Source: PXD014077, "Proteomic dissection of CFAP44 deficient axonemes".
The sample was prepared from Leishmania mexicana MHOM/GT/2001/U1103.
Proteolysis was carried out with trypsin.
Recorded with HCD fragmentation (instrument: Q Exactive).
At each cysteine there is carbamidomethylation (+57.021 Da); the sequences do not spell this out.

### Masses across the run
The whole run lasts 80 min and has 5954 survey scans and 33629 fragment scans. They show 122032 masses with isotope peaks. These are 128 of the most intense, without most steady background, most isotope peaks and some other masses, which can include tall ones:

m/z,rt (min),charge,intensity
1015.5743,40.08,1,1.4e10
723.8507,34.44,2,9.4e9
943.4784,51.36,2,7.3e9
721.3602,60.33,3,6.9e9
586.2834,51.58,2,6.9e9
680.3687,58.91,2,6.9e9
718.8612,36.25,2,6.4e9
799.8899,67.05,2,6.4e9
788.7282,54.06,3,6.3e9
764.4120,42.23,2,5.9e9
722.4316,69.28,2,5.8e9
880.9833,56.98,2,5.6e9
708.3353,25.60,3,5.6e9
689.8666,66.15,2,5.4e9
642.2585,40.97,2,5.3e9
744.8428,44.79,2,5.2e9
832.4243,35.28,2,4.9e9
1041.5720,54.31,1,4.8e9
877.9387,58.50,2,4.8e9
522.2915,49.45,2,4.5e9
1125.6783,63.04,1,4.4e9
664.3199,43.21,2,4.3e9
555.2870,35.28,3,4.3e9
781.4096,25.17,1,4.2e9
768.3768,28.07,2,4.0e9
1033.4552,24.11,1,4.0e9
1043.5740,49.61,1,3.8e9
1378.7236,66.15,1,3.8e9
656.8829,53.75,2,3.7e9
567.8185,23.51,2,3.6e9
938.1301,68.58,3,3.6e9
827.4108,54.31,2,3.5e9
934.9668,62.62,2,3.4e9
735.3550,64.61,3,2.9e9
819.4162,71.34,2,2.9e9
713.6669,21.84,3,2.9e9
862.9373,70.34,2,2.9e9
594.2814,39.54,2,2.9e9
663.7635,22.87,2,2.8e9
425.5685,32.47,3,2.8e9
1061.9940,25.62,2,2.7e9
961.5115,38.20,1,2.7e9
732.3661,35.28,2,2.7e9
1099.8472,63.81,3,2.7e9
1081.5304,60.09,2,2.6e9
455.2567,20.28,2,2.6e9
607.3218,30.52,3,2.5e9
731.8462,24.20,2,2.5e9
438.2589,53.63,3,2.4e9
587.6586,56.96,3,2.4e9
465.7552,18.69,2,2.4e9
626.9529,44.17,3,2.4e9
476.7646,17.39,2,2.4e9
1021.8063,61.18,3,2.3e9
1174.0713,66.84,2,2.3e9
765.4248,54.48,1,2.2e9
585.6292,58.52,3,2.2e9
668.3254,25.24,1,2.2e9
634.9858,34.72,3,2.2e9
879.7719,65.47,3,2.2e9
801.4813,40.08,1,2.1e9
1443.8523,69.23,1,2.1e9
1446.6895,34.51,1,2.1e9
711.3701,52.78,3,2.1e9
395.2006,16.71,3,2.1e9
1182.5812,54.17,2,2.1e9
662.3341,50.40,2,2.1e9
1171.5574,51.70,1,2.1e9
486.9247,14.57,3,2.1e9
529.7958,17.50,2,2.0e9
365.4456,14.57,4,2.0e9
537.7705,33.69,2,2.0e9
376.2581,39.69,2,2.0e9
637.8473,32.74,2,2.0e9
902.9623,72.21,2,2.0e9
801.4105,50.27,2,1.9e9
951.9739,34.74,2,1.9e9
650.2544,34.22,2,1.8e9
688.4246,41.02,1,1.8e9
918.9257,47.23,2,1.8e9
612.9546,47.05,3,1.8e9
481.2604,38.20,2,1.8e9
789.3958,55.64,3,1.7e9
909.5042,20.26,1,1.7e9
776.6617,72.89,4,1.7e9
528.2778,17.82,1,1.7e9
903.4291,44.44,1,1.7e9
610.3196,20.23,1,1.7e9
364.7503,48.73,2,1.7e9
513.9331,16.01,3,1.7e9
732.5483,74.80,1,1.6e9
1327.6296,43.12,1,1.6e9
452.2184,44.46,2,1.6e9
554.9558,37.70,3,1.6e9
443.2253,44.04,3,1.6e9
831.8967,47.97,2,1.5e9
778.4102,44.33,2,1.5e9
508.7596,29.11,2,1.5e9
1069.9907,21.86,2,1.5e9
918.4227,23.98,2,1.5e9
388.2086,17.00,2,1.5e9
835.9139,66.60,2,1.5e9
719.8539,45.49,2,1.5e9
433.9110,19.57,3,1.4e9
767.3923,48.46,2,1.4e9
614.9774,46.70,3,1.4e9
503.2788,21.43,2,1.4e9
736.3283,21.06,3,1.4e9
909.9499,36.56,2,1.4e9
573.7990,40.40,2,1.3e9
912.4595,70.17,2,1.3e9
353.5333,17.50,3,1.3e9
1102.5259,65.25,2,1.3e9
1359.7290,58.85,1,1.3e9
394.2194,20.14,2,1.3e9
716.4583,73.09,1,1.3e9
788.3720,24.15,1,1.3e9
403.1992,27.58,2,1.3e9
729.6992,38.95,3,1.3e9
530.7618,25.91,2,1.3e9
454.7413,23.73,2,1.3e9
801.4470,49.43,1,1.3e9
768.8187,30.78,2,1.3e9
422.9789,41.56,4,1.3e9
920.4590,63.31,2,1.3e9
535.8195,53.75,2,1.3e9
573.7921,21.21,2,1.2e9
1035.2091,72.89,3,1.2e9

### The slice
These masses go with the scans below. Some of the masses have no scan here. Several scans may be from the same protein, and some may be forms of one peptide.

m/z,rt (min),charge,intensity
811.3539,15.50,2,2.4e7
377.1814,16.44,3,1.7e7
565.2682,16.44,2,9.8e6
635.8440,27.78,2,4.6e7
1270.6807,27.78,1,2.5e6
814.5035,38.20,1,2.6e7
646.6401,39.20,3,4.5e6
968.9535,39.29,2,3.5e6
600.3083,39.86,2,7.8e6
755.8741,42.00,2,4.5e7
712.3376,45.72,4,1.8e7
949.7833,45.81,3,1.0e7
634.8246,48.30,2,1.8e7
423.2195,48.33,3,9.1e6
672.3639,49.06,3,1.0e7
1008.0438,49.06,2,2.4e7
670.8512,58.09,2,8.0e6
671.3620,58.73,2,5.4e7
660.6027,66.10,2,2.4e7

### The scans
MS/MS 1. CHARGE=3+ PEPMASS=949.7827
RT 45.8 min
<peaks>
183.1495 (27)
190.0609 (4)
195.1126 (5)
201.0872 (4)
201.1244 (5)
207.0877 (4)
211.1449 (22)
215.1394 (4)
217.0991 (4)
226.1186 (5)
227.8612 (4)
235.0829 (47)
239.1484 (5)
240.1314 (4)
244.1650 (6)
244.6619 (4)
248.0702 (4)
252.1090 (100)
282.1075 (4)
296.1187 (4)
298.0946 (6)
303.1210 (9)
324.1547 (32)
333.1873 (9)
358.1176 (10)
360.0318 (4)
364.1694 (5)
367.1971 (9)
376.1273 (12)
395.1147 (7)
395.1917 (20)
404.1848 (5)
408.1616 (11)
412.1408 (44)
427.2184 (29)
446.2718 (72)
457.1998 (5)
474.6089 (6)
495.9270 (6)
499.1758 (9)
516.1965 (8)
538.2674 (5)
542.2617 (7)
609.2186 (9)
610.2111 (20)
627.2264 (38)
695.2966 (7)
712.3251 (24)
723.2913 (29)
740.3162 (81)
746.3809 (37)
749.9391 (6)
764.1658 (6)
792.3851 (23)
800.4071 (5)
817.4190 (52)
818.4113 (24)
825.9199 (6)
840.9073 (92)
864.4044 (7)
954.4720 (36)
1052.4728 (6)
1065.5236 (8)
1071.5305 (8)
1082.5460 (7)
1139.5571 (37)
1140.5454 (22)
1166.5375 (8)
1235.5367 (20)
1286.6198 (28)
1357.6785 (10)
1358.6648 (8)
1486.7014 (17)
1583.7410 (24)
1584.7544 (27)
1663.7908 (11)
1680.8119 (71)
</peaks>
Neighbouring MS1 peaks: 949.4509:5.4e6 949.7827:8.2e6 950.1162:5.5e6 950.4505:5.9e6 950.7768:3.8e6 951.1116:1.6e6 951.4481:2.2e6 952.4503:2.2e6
Assigned peaks: y3+ (333.1873), y4+ (446.2718), y7+ (746.3809), y8+ (817.4190), y9+ (954.4720), y10+ (1082.5460), y11+ (1139.5571), y12+ (1286.6198), y13+ (1357.6785), y14+ (1486.7014), y15+ (1583.7410), y15++ (792.3851), y16+ (1680.8119), y16++ (840.9073), b2+ (252.1090), b3+ (412.1408), b4+ (499.1758), b5+ (627.2264), b6+ (740.3162), b10+ (1166.5375), y10-NH3+ (1065.5236), y16-NH3+ (1663.7908), b2-NH3+ (235.0829), b3-NH3+ (395.1147), b5-H2O+ (609.2186), b5-NH3+ (610.2111), b6-NH3+ (723.2913), a6+ (712.3251), int(LP-CO) (183.1495), int(PP) (195.1126), int(EA) (201.0872), int(LP) (211.1449), int(IT) (215.1394), int(CS) (248.0702), int(HC) (298.0946), int(PPE) (324.1547), int(CSQ-H2O) (358.1176), int(CSQ) (376.1273), int(PPEA) (395.1917), int(PITD) (427.2184), int(PPEAF) (542.2617), y15+ M+1 (1584.7544)
Putative IDs:
1. NHCSQLPITDPPEAFGQHANADIASR at M+1, 0.99
Source protein: Dynein heavy chain (LMXM_23_1310, E9AWF1)

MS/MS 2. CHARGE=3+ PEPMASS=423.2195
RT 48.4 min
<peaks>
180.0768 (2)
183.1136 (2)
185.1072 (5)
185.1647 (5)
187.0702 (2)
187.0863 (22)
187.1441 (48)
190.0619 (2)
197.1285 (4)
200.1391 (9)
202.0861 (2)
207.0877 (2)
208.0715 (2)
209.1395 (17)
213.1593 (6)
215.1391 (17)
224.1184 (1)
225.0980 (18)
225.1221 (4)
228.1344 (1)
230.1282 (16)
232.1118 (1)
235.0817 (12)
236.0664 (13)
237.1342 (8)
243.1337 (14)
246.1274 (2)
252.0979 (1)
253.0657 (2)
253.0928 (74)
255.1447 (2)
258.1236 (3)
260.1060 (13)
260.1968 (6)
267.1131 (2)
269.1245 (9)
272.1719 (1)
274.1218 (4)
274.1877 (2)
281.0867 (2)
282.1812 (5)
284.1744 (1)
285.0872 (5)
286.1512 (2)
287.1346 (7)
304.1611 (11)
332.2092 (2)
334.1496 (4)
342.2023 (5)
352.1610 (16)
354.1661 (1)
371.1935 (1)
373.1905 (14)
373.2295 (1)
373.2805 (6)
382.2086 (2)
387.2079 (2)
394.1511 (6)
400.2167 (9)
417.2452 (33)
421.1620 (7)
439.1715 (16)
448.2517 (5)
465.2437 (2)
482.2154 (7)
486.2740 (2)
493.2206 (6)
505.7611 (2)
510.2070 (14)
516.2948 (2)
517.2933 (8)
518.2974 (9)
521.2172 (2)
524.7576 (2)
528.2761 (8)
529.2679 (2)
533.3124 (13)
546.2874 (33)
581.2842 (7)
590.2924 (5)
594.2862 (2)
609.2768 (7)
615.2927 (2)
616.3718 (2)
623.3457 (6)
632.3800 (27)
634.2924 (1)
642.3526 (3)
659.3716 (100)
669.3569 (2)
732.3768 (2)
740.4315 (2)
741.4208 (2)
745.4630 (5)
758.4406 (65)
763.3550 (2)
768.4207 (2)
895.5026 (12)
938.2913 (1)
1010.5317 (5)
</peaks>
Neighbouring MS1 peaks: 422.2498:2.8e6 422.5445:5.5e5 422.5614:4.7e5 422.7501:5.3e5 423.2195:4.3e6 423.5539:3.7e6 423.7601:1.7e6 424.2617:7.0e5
Assigned peaks: y2+ (304.1611), y3+ (417.2452), y4+ (546.2874), y5+ (659.3716), y6+ (758.4406), y7+ (895.5026), y7++ (448.2517), y8+ (1010.5317), y8++ (505.7611), b2+ (258.1236), b4+ (510.2070), b5+ (609.2768), y2-H2O+ (286.1512), y2-NH3+ (287.1346), y3-NH3+ (400.2167), y4-H2O+ (528.2761), y6-H2O+ (740.4315), y9-NH3++ (590.2924), a2+ (230.1282), a4+ (482.2154), a5+ (581.2842), int(VLE) (342.2023), int(DHV) (352.1610), int(WDH) (439.1715), int(DHVL) (465.2437)
Putative IDs:
1. AWDHVLELER, 0.99
Source protein: Dynein heavy chain (LMXM_23_1310, E9AWF1)

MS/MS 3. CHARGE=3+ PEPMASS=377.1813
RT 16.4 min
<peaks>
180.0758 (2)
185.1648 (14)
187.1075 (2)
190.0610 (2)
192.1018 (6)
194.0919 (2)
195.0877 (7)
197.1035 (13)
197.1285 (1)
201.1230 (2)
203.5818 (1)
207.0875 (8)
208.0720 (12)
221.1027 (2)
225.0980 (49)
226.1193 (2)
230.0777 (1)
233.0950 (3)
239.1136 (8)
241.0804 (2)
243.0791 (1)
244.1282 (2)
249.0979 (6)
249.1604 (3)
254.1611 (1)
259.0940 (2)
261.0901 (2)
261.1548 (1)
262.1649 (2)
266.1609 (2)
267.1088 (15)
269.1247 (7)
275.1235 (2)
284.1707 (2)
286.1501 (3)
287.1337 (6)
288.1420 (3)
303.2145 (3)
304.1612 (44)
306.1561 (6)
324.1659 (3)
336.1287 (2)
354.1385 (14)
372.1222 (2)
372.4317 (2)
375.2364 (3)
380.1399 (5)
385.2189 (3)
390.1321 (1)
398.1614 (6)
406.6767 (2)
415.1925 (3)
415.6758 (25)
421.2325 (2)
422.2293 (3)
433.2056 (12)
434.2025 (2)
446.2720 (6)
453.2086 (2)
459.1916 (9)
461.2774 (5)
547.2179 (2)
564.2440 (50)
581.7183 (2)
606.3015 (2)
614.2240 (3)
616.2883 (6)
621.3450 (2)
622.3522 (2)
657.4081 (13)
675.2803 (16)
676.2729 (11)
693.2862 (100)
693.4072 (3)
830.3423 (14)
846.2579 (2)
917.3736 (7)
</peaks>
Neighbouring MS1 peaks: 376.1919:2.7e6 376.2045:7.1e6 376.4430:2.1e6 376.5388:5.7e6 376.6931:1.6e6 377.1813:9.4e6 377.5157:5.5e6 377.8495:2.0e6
Assigned peaks: y2+ (304.1612), y3+ (433.2056), y4+ (564.2440), y5+ (693.2862), y6+ (830.3423), y6++ (415.6758), y7+ (917.3736), y7++ (459.1916), y2-H2O+ (286.1501), y2-NH3+ (287.1337), y3-H2O+ (415.1925), y4-NH3+ (547.2179), y5-H2O+ (675.2803), a2+ (185.1648), int(VS) (187.1075), int(SH-CO) (197.1035), int(SH-H2O) (207.0875), int(SH) (225.0980), int(EM-CO) (233.0950), int(HE-CO) (239.1136), int(EE-H2O) (241.0804), int(EM-H2O) (243.0791), int(HE-H2O) (249.0979), int(EE) (259.0940), int(EM) (261.0901), int(HE) (267.1088), int(VSH-H2O) (306.1561), int(VSH) (324.1659), int(SHE-H2O) (336.1287), int(SHE) (354.1385), int(EME-H2O) (372.1222), int(EME) (390.1321), int(VSHE) (453.2086)
Putative IDs:
1. IVSHEMEER, 0.99
Source protein: Dynein heavy chain (LMXM_23_1310, E9AWF1)

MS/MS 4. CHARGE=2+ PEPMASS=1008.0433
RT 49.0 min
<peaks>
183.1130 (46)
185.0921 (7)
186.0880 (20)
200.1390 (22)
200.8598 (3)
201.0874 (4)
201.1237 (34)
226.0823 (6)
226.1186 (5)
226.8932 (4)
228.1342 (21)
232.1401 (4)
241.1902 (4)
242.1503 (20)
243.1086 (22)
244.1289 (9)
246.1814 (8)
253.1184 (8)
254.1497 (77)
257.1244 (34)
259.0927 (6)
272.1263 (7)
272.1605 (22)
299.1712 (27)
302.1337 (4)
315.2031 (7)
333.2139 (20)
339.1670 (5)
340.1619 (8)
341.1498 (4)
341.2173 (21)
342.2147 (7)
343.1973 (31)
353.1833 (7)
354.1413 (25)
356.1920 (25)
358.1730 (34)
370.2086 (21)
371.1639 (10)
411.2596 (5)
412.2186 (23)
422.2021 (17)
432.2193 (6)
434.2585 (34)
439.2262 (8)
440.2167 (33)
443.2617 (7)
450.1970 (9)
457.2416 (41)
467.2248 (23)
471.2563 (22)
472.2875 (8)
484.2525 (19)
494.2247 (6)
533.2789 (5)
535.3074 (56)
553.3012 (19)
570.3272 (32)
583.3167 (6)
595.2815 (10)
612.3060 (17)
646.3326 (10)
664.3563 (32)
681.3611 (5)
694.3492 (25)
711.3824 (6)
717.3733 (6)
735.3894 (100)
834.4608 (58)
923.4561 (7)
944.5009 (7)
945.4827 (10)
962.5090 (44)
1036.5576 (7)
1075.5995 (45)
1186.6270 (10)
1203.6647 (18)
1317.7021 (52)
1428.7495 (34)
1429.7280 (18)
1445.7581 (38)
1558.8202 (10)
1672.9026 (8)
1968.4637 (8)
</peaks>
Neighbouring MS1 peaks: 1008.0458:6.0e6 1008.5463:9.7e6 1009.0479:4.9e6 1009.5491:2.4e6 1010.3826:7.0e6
Assigned peaks: y2+ (246.1814), y3+ (333.2139), y4+ (434.2585), y5+ (535.3074), y6+ (664.3563), y7+ (735.3894), y8+ (834.4608), y9+ (962.5090), y10+ (1075.5995), y11+ (1203.6647), y12+ (1317.7021), y13+ (1445.7581), y15+ (1672.9026), b2+ (201.1237), b3+ (272.1605), b4+ (343.1973), b5+ (457.2416), b6+ (570.3272), y3-H2O+ (315.2031), y6-H2O+ (646.3326), y7-H2O+ (717.3733), y9-H2O+ (944.5009), y9-NH3+ (945.4827), y11-NH3+ (1186.6270), y13-NH3+ (1428.7495), b2-H2O+ (183.1130), b3-H2O+ (254.1497), b5-H2O+ (439.2262), b5-NH3+ (440.2167), b6-NH3+ (553.3012), b7-NH3+ (681.3611), b9-NH3+ (923.4561), int(AN) (186.0880), int(NI-CO) (200.1390), int(AE) (201.0874), int(TAA-H2O) (226.1186), int(NI) (228.1342), int(IQ) (242.1503), int(QN) (243.1086), int(TAA) (244.1289), int(AAN) (257.1244), int(ANI) (299.1712), int(AET) (302.1337), int(LQV) (341.2173), int(NIQ) (356.1920), int(TAAN) (358.1730), int(QLQ) (370.2086), int(IQNQ) (484.2525)
Putative IDs:
1. VTAANIQNQLQVAETTSVK, 0.99
Source protein: Dynein heavy chain (LMXM_23_1310, E9AWF1)

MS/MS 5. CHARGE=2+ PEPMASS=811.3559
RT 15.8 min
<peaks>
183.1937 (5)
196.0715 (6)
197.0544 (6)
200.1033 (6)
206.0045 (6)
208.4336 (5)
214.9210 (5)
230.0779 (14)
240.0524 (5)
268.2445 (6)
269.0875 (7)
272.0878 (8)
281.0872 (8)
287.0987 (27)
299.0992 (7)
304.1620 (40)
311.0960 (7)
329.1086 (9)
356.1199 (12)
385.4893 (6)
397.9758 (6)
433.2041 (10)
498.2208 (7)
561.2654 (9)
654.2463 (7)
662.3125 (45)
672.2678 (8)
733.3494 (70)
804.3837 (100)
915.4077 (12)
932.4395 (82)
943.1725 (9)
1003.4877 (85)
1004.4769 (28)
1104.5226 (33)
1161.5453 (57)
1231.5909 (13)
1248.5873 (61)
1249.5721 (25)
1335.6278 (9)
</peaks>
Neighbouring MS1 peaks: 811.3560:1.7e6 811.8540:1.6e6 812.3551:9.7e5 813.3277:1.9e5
Assigned peaks: y2+ (304.1620), y3+ (433.2041), y4+ (561.2654), y5+ (662.3125), y6+ (733.3494), y7+ (804.3837), y8+ (932.4395), y9+ (1003.4877), y10+ (1104.5226), y11+ (1161.5453), y12+ (1248.5873), y13+ (1335.6278), b3+ (230.0779), b4+ (287.0987), y8-NH3+ (915.4077), b4-H2O+ (269.0875), b5-H2O+ (356.1199), b9-H2O+ (672.2678), int(AQ) (200.1033)
Putative IDs:
1. DGGGSSGTAQAATQEER, 0.99
Source protein: Dynein heavy chain (LMXM_23_1310, E9AWF1)

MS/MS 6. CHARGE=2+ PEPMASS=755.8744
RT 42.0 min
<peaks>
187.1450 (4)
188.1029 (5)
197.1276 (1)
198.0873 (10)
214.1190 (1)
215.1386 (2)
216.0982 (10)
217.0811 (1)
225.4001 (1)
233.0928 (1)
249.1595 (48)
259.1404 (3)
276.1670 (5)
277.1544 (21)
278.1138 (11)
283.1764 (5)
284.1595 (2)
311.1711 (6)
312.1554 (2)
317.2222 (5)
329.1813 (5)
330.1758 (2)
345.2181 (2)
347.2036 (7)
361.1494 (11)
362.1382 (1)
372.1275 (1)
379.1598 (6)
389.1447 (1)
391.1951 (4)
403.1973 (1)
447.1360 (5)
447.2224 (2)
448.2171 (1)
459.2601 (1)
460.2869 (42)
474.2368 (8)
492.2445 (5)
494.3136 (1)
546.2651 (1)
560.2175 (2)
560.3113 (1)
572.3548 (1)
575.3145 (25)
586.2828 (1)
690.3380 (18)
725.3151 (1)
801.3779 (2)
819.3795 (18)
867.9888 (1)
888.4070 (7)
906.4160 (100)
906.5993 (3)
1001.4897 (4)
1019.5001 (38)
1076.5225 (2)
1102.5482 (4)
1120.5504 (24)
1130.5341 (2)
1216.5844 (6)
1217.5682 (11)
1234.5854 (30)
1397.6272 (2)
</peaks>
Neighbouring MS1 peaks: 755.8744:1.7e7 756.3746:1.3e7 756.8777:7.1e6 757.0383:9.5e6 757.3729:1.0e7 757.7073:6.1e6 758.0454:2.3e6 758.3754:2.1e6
Assigned peaks: y2+ (276.1670), y3+ (347.2036), y4+ (460.2869), y5+ (575.3145), y6+ (690.3380), y7+ (819.3795), y8+ (906.4160), y9+ (1019.5001), y10+ (1120.5504), y11+ (1234.5854), b2+ (277.1544), b3+ (391.1951), b4+ (492.2445), y3-NH3+ (330.1758), y7-H2O+ (801.3779), y8-H2O+ (888.4070), y9-H2O+ (1001.4897), y10-H2O+ (1102.5482), y11-H2O+ (1216.5844), b2-H2O+ (259.1404), b4-H2O+ (474.2368), b11-H2O+ (1217.5682), a2+ (249.1595), int(TL-CO) (187.1450), int(NT-CO) (188.1029), int(TL-H2O) (197.1276), int(NT-H2O) (198.0873), int(TL) (215.1386), int(NT) (216.0982), int(SE) (217.0811), int(YN) (278.1138), int(NTL-H2O) (311.1711), int(NTL) (329.1813), int(YNT-H2O) (361.1494), int(YNT) (379.1598), int(SEDD) (447.1360)
Putative IDs:
1. LYNTLSEDDLATR, 0.99
Source protein: Dynein heavy chain (LMXM_23_1310, E9AWF1)

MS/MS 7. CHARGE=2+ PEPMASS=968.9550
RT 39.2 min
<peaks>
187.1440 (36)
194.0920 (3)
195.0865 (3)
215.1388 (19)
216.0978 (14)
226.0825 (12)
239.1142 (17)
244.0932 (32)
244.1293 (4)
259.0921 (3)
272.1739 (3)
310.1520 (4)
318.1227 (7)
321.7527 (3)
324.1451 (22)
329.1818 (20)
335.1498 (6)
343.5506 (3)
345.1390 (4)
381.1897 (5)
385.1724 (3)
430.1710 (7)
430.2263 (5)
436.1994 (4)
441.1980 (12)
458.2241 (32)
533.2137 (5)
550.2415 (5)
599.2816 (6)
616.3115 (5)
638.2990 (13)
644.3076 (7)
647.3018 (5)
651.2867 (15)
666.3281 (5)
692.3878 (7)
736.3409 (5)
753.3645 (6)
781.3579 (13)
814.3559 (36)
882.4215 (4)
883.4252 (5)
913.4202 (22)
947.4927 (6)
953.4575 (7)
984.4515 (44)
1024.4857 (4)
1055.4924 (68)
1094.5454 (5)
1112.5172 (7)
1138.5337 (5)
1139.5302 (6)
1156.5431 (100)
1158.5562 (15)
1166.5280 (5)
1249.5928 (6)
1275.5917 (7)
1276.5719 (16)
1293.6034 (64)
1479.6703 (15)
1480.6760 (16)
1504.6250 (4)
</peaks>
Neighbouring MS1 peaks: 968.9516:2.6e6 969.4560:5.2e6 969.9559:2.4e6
Assigned peaks: y2+ (335.1498), y3+ (436.1994), y4+ (550.2415), y5+ (651.2867), y6+ (814.3559), y7+ (913.4202), y8+ (984.4515), y9+ (1055.4924), y10+ (1156.5431), y11+ (1293.6034), y11++ (647.3018), y12+ (1479.6703), b2+ (215.1388), b3+ (329.1818), b4+ (458.2241), b5+ (644.3076), b6+ (781.3579), b7+ (882.4215), b8+ (953.4575), b9+ (1024.4857), y2-NH3+ (318.1227), y4-NH3+ (533.2137), y10-H2O+ (1138.5337), y10-NH3+ (1139.5302), y11-H2O+ (1275.5917), y11-NH3+ (1276.5719), y11-H2O++ (638.2990), b4-NH3+ (441.1980), a2+ (187.1440), a4+ (430.2263), a5+ (616.3115), a6+ (753.3645), int(TN) (216.0978), int(NE-H2O) (226.0825), int(HT) (239.1142), int(NE) (244.0932), int(TAA) (244.1293), int(HTA) (310.1520), int(WH) (324.1451), int(HTAA) (381.1897), int(NEW) (430.1710), b7+ M+1 (883.4252), y12+ M+1 (1480.6760)
Putative IDs:
1. TLNEWHTAAVYTNTCR, 0.99
Source protein: Dynein heavy chain (LMXM_23_1310, E9AWF1)

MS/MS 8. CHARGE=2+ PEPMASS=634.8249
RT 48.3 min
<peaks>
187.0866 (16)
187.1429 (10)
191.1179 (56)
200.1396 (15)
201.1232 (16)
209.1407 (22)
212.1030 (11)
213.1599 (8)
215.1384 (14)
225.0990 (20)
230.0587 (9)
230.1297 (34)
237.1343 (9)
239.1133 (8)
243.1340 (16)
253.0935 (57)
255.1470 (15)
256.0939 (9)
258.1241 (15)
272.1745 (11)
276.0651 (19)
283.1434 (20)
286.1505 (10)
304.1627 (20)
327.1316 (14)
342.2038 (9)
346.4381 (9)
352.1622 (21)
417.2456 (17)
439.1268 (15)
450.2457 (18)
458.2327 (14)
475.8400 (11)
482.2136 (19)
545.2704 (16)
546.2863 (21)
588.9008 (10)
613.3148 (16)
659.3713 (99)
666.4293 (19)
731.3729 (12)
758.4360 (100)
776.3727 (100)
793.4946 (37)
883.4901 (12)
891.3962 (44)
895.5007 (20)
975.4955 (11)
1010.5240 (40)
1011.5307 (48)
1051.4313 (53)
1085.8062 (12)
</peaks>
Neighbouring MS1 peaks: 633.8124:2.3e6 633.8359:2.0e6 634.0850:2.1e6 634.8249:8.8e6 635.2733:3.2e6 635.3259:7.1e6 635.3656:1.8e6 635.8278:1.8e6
Assigned peaks: y2+ (304.1627), y3+ (417.2456), y4+ (546.2863), y5+ (659.3713), y6+ (758.4360), y7+ (895.5007), y8+ (1010.5240), b2+ (258.1241), y2-H2O+ (286.1505), a2+ (230.1297), int(VLE) (342.2038), int(DHV) (352.1622), y8+ M+1 (1011.5307)
Putative IDs:
1. AWDHVLELER at M+1, 0.99
Source protein: Dynein heavy chain (LMXM_23_1310, E9AWF1)

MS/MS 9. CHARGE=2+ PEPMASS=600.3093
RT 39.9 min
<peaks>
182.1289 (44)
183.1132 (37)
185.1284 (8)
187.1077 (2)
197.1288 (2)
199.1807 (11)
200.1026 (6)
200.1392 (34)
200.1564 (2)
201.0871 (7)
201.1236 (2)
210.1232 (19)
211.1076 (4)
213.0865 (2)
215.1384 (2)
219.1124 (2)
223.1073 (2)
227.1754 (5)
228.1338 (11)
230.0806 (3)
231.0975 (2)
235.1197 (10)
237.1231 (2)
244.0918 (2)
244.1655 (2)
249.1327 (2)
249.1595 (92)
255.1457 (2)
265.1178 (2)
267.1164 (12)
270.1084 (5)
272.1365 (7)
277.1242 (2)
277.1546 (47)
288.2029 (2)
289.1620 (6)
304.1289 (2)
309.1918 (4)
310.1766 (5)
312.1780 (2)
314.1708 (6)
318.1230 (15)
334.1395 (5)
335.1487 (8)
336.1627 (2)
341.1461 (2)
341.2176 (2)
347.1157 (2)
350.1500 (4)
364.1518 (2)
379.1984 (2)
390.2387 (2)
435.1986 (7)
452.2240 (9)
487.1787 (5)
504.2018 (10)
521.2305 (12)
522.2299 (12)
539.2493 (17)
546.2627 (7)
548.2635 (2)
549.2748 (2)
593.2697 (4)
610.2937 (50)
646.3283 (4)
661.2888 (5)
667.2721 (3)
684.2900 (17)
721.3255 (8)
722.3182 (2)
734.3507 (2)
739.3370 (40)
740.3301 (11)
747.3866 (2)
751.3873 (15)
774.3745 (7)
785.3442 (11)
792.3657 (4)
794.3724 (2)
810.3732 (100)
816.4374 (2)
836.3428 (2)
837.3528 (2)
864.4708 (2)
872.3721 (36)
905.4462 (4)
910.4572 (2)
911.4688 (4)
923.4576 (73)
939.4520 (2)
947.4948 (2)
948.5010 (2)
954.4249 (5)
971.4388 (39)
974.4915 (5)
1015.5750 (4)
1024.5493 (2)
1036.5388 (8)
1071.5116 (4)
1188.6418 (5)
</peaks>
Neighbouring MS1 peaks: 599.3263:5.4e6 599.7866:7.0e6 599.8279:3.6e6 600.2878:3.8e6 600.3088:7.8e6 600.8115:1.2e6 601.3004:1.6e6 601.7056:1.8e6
Assigned peaks: y3+ (289.1620), y4+ (452.2240), y6+ (610.2937), y7+ (739.3370), y8+ (810.3732), y9+ (923.4576), y10+ (1036.5388), b2+ (277.1546), b3+ (390.2387), y3-NH3+ (272.1365), y4-NH3+ (435.1986), y5-NH3+ (522.2299), y6-NH3+ (593.2697), y7-H2O+ (721.3255), y8-H2O+ (792.3657), y9-H2O+ (905.4462), a2+ (249.1595), int(IA) (185.1284), int(LI-CO) (199.1807), int(AE) (201.0871), int(LI) (227.1754), int(IAE) (314.1708)
Putative IDs:
1. YLIAEASYGGR, 0.99
Source protein: Dynein heavy chain (LMXM_23_1310, E9AWF1)
Apparently also in the isolation window: AAGMEDGQDPHTPVQLPDNLHR/4 at m/z 600.29, with b3+ (200.1026), y2+ (312.1780), y6+ (751.3873), y7+ (864.4708), y10+ (1188.6418)

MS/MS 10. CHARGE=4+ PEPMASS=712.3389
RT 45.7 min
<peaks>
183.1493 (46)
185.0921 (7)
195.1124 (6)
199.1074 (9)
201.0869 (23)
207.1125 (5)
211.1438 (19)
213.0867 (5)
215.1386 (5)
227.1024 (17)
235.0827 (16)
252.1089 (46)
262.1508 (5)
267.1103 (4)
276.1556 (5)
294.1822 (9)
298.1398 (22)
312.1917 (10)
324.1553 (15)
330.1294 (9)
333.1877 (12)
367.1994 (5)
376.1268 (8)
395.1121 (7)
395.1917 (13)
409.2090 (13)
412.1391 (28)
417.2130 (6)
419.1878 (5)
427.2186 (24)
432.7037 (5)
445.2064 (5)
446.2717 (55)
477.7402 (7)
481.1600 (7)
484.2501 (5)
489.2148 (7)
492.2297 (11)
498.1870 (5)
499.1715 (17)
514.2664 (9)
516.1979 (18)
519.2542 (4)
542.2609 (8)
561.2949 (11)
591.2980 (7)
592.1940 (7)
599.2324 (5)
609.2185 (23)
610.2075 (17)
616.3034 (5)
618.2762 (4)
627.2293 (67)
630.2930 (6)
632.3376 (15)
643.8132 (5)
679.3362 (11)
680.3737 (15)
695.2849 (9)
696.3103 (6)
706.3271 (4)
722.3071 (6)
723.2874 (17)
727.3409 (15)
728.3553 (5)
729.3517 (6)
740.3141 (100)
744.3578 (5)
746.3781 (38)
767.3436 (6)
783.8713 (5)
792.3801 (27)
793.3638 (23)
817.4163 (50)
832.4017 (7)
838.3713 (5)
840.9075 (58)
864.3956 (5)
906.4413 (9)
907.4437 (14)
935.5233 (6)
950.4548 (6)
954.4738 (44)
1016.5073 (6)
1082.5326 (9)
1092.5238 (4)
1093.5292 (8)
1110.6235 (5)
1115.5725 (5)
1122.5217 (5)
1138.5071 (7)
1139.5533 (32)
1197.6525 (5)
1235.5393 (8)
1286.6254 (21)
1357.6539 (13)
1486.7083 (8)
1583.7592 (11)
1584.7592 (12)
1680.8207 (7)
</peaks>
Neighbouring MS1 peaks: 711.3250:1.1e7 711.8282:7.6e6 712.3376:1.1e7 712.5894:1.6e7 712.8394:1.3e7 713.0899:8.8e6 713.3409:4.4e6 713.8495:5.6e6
Assigned peaks: y2+ (262.1508), y3+ (333.1877), y4+ (446.2717), y5+ (561.2949), y6+ (632.3376), y7+ (746.3781), y8+ (817.4163), y8++ (409.2090), y9+ (954.4738), y9++ (477.7402), y10+ (1082.5326), y11+ (1139.5533), y12+ (1286.6254), y12++ (643.8132), y13+ (1357.6539), y13++ (679.3362), y14+ (1486.7083), y15+ (1583.7592), y15++ (792.3801), y16+ (1680.8207), y16++ (840.9075), b2+ (252.1089), b3+ (412.1391), b4+ (499.1715), b5+ (627.2293), b6+ (740.3141), b7++ (419.1878), b8+ (950.4548), y7-NH3+ (729.3517), y11-NH3+ (1122.5217), y15-NH3++ (783.8713), y16-NH3++ (832.4017), b2-NH3+ (235.0827), b3-NH3+ (395.1121), b4-H2O+ (481.1600), b5-H2O+ (609.2185), b5-NH3+ (610.2075), b6-H2O+ (722.3071), b6-NH3+ (723.2874), a5+ (599.2324), int(LP-CO) (183.1493), int(DP-CO) (185.0921), int(PP) (195.1124), int(PE-CO) (199.1074), int(LP) (211.1438), int(DP) (213.0867), int(IT) (215.1386), int(PE) (227.1024), int(PIT-H2O) (294.1822), int(PEA) (298.1398), int(PIT) (312.1917), int(PPE) (324.1553), int(CSQ) (376.1268), int(PPEA) (395.1917), int(PITD) (427.2186), int(PEAF) (445.2064), int(CSQL) (489.2148), int(PPEAF) (542.2609), y15+ M+1 (1584.7592)
Putative IDs:
1. NHCSQLPITDPPEAFGQHANADIASR, 0.99
Source protein: Dynein heavy chain (LMXM_23_1310, E9AWF1)
Apparently also in the isolation window: AEEWLSDVSEEK/2 at m/z 711.33, with b2+ (201.0869), y2+ (276.1556), b3+ (330.1294), y4+ (492.2297), y5+ (591.2980), y6+ (706.3271), y8+ (906.4413), y9+ (1092.5238)

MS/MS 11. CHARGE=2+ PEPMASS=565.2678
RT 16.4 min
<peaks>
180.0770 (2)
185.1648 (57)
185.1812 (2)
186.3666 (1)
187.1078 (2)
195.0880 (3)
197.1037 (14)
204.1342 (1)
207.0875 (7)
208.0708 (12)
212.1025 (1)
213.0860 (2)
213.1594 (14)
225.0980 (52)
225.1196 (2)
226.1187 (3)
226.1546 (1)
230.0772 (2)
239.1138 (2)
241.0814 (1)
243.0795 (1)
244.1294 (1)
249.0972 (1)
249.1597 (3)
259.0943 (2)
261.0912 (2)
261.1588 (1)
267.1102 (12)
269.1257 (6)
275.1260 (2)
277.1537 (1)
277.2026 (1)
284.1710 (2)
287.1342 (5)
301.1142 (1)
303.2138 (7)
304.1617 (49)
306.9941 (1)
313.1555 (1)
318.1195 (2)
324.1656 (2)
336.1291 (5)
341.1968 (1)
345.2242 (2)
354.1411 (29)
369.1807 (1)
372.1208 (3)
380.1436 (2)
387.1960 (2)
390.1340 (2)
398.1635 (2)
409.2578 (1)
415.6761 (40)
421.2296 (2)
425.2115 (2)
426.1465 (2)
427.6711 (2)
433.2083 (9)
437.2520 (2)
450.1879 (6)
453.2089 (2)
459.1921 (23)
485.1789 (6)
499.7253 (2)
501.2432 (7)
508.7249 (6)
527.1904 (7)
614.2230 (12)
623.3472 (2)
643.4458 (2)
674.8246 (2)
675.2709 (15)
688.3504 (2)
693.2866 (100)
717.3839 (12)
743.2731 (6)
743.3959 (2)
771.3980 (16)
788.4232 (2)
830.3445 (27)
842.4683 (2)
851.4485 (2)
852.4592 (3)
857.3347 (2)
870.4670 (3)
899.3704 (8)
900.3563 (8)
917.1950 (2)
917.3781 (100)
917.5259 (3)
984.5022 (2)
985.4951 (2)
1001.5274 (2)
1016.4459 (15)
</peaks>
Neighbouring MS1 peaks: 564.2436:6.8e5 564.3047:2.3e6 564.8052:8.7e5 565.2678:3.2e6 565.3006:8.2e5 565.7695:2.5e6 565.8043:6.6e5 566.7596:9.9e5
The same neutral mass as scan 3, in a different charge state and at about the same time. The peaks in common include that scan's y2+, y3+, y5+, y6+, y6++, y7+ and y7++.
Assigned peaks: y2+ (304.1617), y3+ (433.2083), y5+ (693.2866), y6+ (830.3445), y6++ (415.6761), y7+ (917.3781), y7++ (459.1921), y8+ (1016.4459), y8++ (508.7249), b2+ (213.1594), b4+ (437.2520), y2-NH3+ (287.1342), y5-H2O+ (675.2709), y7-H2O+ (899.3704), y7-NH3+ (900.3563), y7-H2O++ (450.1879), y8-H2O++ (499.7253), a2+ (185.1648), a4+ (409.2578), int(VS) (187.1078), int(SH-CO) (197.1037), int(SH-H2O) (207.0875), int(SH) (225.0980), int(HE-CO) (239.1138), int(EE-H2O) (241.0814), int(EM-H2O) (243.0795), int(HE-H2O) (249.0972), int(EE) (259.0943), int(EM) (261.0912), int(HE) (267.1102), int(VSH) (324.1656), int(SHE-H2O) (336.1291), int(SHE) (354.1411), int(EME-H2O) (372.1208), int(EME) (390.1340), int(VSHE) (453.2089), int(SHEM) (485.1789), int(HEME) (527.1904)
Putative IDs:
1. IVSHEMEER, 0.99
Source protein: Dynein heavy chain (LMXM_23_1310, E9AWF1)

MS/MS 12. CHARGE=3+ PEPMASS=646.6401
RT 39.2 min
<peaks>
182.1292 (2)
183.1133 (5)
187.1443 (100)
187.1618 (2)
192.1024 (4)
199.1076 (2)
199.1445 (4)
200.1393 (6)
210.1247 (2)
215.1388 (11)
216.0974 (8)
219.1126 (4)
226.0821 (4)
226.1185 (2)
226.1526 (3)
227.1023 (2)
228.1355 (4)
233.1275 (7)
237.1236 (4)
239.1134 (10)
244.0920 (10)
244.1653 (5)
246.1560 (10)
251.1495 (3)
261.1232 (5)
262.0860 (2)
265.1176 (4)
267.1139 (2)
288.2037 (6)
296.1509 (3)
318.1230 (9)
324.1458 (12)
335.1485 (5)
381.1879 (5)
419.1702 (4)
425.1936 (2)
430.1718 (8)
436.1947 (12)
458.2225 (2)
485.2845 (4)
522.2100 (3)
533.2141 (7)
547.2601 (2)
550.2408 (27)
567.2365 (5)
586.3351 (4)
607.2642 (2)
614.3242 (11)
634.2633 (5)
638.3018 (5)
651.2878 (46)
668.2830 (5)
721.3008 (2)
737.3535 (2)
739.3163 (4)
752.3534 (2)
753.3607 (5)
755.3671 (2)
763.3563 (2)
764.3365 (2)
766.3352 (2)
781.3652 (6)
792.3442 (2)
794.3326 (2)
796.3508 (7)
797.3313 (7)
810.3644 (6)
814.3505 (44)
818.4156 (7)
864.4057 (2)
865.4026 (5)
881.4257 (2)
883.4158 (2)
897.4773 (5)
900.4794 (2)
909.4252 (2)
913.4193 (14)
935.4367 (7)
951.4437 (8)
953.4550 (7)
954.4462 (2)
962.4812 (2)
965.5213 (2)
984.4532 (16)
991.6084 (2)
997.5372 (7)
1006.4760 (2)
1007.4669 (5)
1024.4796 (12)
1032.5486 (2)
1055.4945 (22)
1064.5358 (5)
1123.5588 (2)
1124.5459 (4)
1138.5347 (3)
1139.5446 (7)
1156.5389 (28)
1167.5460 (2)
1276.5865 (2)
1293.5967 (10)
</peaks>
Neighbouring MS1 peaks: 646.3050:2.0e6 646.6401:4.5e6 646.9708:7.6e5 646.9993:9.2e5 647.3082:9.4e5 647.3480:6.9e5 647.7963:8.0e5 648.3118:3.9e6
Assigned peaks: y2+ (335.1485), y3+ (436.1947), y4+ (550.2408), y5+ (651.2878), y6+ (814.3505), y7+ (913.4193), y8+ (984.4532), y9+ (1055.4945), y10+ (1156.5389), y11+ (1293.5967), b2+ (215.1388), b4+ (458.2225), b6+ (781.3652), b8+ (953.4550), b9+ (1024.4796), b10+ (1123.5588), y2-NH3+ (318.1230), y3-NH3+ (419.1702), y4-NH3+ (533.2141), y4-NH3++ (267.1139), y5-NH3+ (634.2633), y6-H2O+ (796.3508), y6-NH3+ (797.3313), y10-H2O+ (1138.5347), y11-NH3+ (1276.5865), y11-H2O++ (638.3018), y15-H2O++ (909.4252), b6-H2O+ (763.3563), b6-NH3+ (764.3365), b7-H2O+ (864.4057), b8-H2O+ (935.4367), b9-H2O+ (1006.4760), b9-NH3+ (1007.4669), a2+ (187.1443), int(LN-CO) (200.1393), int(TN) (216.0974), int(NE-H2O) (226.0821), int(LN) (228.1355), int(YT-CO) (237.1236), int(HT) (239.1134), int(NE) (244.0920), int(TC) (262.0860), int(YT) (265.1176), int(WH-CO) (296.1509), int(WH) (324.1458), int(HTAA) (381.1879), int(WHT) (425.1936), int(NEW) (430.1718), b7-H2O+ M+1 (865.4026), y10-H2O+ M+1 (1139.5446)
Putative IDs:
1. TLNEWHTAAVYTNTCR at M+1, 0.99
Source protein: Dynein heavy chain (LMXM_23_1310, E9AWF1)

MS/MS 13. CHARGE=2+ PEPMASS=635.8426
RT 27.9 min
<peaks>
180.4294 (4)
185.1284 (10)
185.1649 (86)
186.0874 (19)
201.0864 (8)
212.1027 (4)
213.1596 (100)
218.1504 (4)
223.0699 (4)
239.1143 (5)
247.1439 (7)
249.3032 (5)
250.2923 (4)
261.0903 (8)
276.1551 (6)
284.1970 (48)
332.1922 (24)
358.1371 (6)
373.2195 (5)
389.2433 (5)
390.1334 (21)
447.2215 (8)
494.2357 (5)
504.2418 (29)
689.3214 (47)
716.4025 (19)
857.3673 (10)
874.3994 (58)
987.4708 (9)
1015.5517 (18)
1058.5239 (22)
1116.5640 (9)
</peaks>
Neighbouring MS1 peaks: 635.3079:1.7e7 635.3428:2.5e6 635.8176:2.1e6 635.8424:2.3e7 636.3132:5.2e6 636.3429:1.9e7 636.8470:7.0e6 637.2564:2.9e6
Assigned peaks: y2+ (218.1504), y3+ (332.1922), y4+ (447.2215), y5+ (504.2418), y7+ (689.3214), y9+ (874.3994), y11+ (1058.5239), b2+ (213.1596), b3+ (284.1970), y9-NH3+ (857.3673), a2+ (185.1649), int(LA) (185.1284), int(GQ) (186.0874), int(GQGD) (358.1371)
Putative IDs:
1. VLALGQGQGDNAK, 0.99
Source protein: Dynein heavy chain (LMXM_23_1310, E9AWF1)

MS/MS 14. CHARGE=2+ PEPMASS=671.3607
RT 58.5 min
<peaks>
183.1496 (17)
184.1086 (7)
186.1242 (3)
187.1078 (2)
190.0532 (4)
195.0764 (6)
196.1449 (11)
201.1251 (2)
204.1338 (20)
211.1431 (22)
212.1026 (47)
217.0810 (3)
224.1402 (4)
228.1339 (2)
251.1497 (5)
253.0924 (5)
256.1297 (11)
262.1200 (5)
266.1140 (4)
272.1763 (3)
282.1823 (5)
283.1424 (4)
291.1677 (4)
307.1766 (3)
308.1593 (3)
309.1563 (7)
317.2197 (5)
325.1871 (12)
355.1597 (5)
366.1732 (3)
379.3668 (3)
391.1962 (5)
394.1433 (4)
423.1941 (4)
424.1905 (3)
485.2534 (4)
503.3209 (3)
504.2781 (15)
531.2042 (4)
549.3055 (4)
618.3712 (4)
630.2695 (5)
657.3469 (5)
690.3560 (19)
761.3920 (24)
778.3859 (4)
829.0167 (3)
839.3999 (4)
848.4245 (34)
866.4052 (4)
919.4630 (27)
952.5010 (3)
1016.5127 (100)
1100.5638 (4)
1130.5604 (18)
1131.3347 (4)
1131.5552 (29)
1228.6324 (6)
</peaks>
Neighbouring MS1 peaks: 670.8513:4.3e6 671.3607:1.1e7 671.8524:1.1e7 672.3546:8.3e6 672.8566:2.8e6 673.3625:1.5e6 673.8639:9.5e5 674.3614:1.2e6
Assigned peaks: y3+ (391.1962), y4+ (504.2781), y5+ (690.3560), y6+ (761.3920), y7+ (848.4245), y8+ (919.4630), y9+ (1016.5127), y10+ (1130.5604), b2+ (211.1431), b3+ (325.1871), b3-H2O+ (307.1766), b3-NH3+ (308.1593), a2+ (183.1496), int(PN-CO) (184.1086), int(LS) (201.1251), int(PN) (212.1026), int(SE) (217.0810), int(PAS) (256.1297), int(NPA) (283.1424), int(PNP) (309.1563), y10+ M+1 (1131.5552)
Putative IDs:
1. LPNPASAWLSER at M+1, 0.90
Source protein: Dynein heavy chain (LMXM_23_1310, E9AWF1)

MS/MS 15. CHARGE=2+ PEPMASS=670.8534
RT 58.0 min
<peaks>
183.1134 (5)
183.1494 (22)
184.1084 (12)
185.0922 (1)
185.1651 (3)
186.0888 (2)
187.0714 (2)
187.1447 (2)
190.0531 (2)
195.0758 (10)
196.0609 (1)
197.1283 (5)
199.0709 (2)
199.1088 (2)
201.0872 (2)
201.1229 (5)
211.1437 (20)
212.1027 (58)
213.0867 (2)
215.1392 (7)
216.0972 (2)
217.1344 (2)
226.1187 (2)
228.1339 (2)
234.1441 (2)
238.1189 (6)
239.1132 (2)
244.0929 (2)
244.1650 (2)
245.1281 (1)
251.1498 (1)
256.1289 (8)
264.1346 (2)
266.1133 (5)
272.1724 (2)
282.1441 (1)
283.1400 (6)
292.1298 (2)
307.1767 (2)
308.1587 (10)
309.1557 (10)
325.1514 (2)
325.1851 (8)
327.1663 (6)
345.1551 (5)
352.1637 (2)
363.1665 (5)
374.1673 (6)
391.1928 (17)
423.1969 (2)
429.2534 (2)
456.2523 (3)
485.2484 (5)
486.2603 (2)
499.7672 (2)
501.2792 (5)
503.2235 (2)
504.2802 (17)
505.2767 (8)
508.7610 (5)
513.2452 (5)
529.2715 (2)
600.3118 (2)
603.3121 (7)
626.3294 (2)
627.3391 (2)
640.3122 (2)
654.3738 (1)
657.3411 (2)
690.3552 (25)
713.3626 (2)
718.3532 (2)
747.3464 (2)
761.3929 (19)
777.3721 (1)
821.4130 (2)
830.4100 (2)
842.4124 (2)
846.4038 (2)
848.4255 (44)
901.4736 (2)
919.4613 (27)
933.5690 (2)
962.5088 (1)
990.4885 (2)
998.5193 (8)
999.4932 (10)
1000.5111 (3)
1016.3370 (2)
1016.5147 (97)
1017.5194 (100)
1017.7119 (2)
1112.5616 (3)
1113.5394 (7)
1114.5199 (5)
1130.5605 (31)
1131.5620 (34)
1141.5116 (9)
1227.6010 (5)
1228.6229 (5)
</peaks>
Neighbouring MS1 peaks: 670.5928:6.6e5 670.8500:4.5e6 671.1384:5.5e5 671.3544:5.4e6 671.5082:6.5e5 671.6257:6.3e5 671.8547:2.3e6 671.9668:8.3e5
Assigned peaks: y3+ (391.1928), y4+ (504.2802), y5+ (690.3552), y6+ (761.3929), y7+ (848.4255), y8+ (919.4613), y9+ (1016.5147), y9++ (508.7610), y10+ (1130.5605), y11+ (1227.6010), b2+ (211.1437), b3+ (325.1851), y3-NH3+ (374.1673), y7-H2O+ (830.4100), y9-NH3+ (999.4932), y10-NH3+ (1113.5394), b3-H2O+ (307.1767), b3-NH3+ (308.1587), a2+ (183.1494), int(LS-H2O) (183.1134), int(PN-CO) (184.1084), int(LS) (201.1229), int(PN) (212.1027), int(PAS-H2O) (238.1189), int(PAS) (256.1289), int(NPA) (283.1400), int(PNP) (309.1557), int(PASA) (327.1663), int(SAW) (345.1551), int(PASAW) (513.2452), int(PASAWL) (626.3294), y9+ M+1 (1017.5194), y10+ M+1 (1131.5620)
Putative IDs:
1. LPNPASAWLSER, 0.99
Source protein: Dynein heavy chain (LMXM_23_1310, E9AWF1)

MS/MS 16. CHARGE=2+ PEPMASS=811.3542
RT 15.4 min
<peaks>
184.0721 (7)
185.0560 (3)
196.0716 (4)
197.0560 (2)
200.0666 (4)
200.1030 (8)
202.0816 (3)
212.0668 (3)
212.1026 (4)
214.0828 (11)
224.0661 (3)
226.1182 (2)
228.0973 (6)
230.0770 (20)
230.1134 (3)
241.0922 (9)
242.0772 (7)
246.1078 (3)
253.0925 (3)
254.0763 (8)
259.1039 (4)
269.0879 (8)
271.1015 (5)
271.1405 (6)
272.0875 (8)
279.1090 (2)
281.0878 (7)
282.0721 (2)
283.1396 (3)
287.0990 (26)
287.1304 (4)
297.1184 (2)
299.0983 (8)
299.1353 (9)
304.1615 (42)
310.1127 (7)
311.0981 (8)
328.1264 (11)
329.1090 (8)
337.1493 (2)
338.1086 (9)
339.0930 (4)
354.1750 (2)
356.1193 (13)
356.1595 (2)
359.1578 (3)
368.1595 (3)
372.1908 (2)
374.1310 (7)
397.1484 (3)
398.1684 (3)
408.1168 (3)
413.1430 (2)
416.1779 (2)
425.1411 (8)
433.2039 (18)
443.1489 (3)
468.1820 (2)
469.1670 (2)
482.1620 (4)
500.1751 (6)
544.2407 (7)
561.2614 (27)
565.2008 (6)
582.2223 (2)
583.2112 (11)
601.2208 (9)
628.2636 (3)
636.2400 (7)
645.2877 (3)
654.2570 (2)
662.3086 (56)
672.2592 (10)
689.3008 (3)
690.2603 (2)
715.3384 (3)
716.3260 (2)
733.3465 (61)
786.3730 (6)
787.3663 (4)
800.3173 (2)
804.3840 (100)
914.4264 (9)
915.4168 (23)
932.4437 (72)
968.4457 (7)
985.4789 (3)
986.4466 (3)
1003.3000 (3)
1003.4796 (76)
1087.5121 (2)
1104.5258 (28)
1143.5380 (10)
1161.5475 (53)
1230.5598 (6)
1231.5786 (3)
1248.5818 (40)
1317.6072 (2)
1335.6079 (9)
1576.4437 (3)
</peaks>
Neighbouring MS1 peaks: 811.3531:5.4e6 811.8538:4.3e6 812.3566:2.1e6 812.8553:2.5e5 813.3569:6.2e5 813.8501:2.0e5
Same precursor as scan 5 and at about the same time. The peaks in common include that scan's y6+, y7+, y8+, y9+, y10+, y11+, y12+ and y13+.
Assigned peaks: y2+ (304.1615), y3+ (433.2039), y4+ (561.2614), y5+ (662.3086), y6+ (733.3465), y7+ (804.3840), y8+ (932.4437), y9+ (1003.4796), y10+ (1104.5258), y11+ (1161.5475), y12+ (1248.5818), y13+ (1335.6079), b3+ (230.0770), b4+ (287.0990), b5+ (374.1310), y3-NH3+ (416.1779), y4-NH3+ (544.2407), y5-NH3+ (645.2877), y6-H2O+ (715.3384), y6-NH3+ (716.3260), y7-H2O+ (786.3730), y8-H2O+ (914.4264), y8-NH3+ (915.4168), y9-NH3+ (986.4466), y11-H2O+ (1143.5380), y12-H2O+ (1230.5598), y13-H2O+ (1317.6072), b3-H2O+ (212.0668), b4-H2O+ (269.0879), b5-H2O+ (356.1193), b6-H2O+ (443.1489), b7-H2O+ (500.1751), b8-H2O+ (601.2208), b9-H2O+ (672.2592), b10-H2O+ (800.3173), a3+ (202.0816), a4+ (259.1039), int(AQ) (200.1030), int(TQ-H2O) (212.1026), int(SGT-H2O) (228.0973), int(TQ) (230.1134), int(SGT) (246.1078), int(AQA) (271.1405), int(TQE) (359.1578)
Putative IDs:
1. DGGGSSGTAQAATQEER, 0.99
Source protein: Dynein heavy chain (LMXM_23_1310, E9AWF1)

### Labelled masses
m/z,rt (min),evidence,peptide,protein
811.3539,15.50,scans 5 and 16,DGGGSSGTAQAATQEER,Dynein heavy chain (E9AWF1)
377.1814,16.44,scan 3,IVSHEMEER,Dynein heavy chain (E9AWF1)
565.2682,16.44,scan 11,IVSHEMEER,Dynein heavy chain (E9AWF1)
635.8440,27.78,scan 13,VLALGQGQGDNAK,Dynein heavy chain (E9AWF1)
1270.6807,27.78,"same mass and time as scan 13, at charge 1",VLALGQGQGDNAK,Dynein heavy chain (E9AWF1)
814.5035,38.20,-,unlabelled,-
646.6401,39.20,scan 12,TLNEWHTAAVYTNTCR at M+1,Dynein heavy chain (E9AWF1)
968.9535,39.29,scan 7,TLNEWHTAAVYTNTCR,Dynein heavy chain (E9AWF1)
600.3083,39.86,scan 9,YLIAEASYGGR,Dynein heavy chain (E9AWF1)
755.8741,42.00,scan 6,LYNTLSEDDLATR,Dynein heavy chain (E9AWF1)
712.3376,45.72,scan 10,NHCSQLPITDPPEAFGQHANADIASR,Dynein heavy chain (E9AWF1)
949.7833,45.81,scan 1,NHCSQLPITDPPEAFGQHANADIASR at M+1,Dynein heavy chain (E9AWF1)
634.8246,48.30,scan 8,AWDHVLELER at M+1,Dynein heavy chain (E9AWF1)
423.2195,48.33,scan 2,AWDHVLELER,Dynein heavy chain (E9AWF1)
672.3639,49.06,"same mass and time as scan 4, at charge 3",VTAANIQNQLQVAETTSVK,Dynein heavy chain (E9AWF1)
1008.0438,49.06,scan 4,VTAANIQNQLQVAETTSVK,Dynein heavy chain (E9AWF1)
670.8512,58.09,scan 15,LPNPASAWLSER,Dynein heavy chain (E9AWF1)
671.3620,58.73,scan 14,LPNPASAWLSER at M+1,Dynein heavy chain (E9AWF1)
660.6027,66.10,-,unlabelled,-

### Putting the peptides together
- Scans 1, 2, 3, 4, 5, 6, 7, 8, 9, 10, 11, 12, 13, 14, 15 and 16: 10 peptides of Dynein heavy chain (LMXM_23_1310, E9AWF1). These scans cover residues 3890-3908, 3962-3970, 3973-3988, 4034-4055, 4178-4190, 4272-4284, 4357-4367, 4417-4442 and 4463-4479 of its 4757 residues.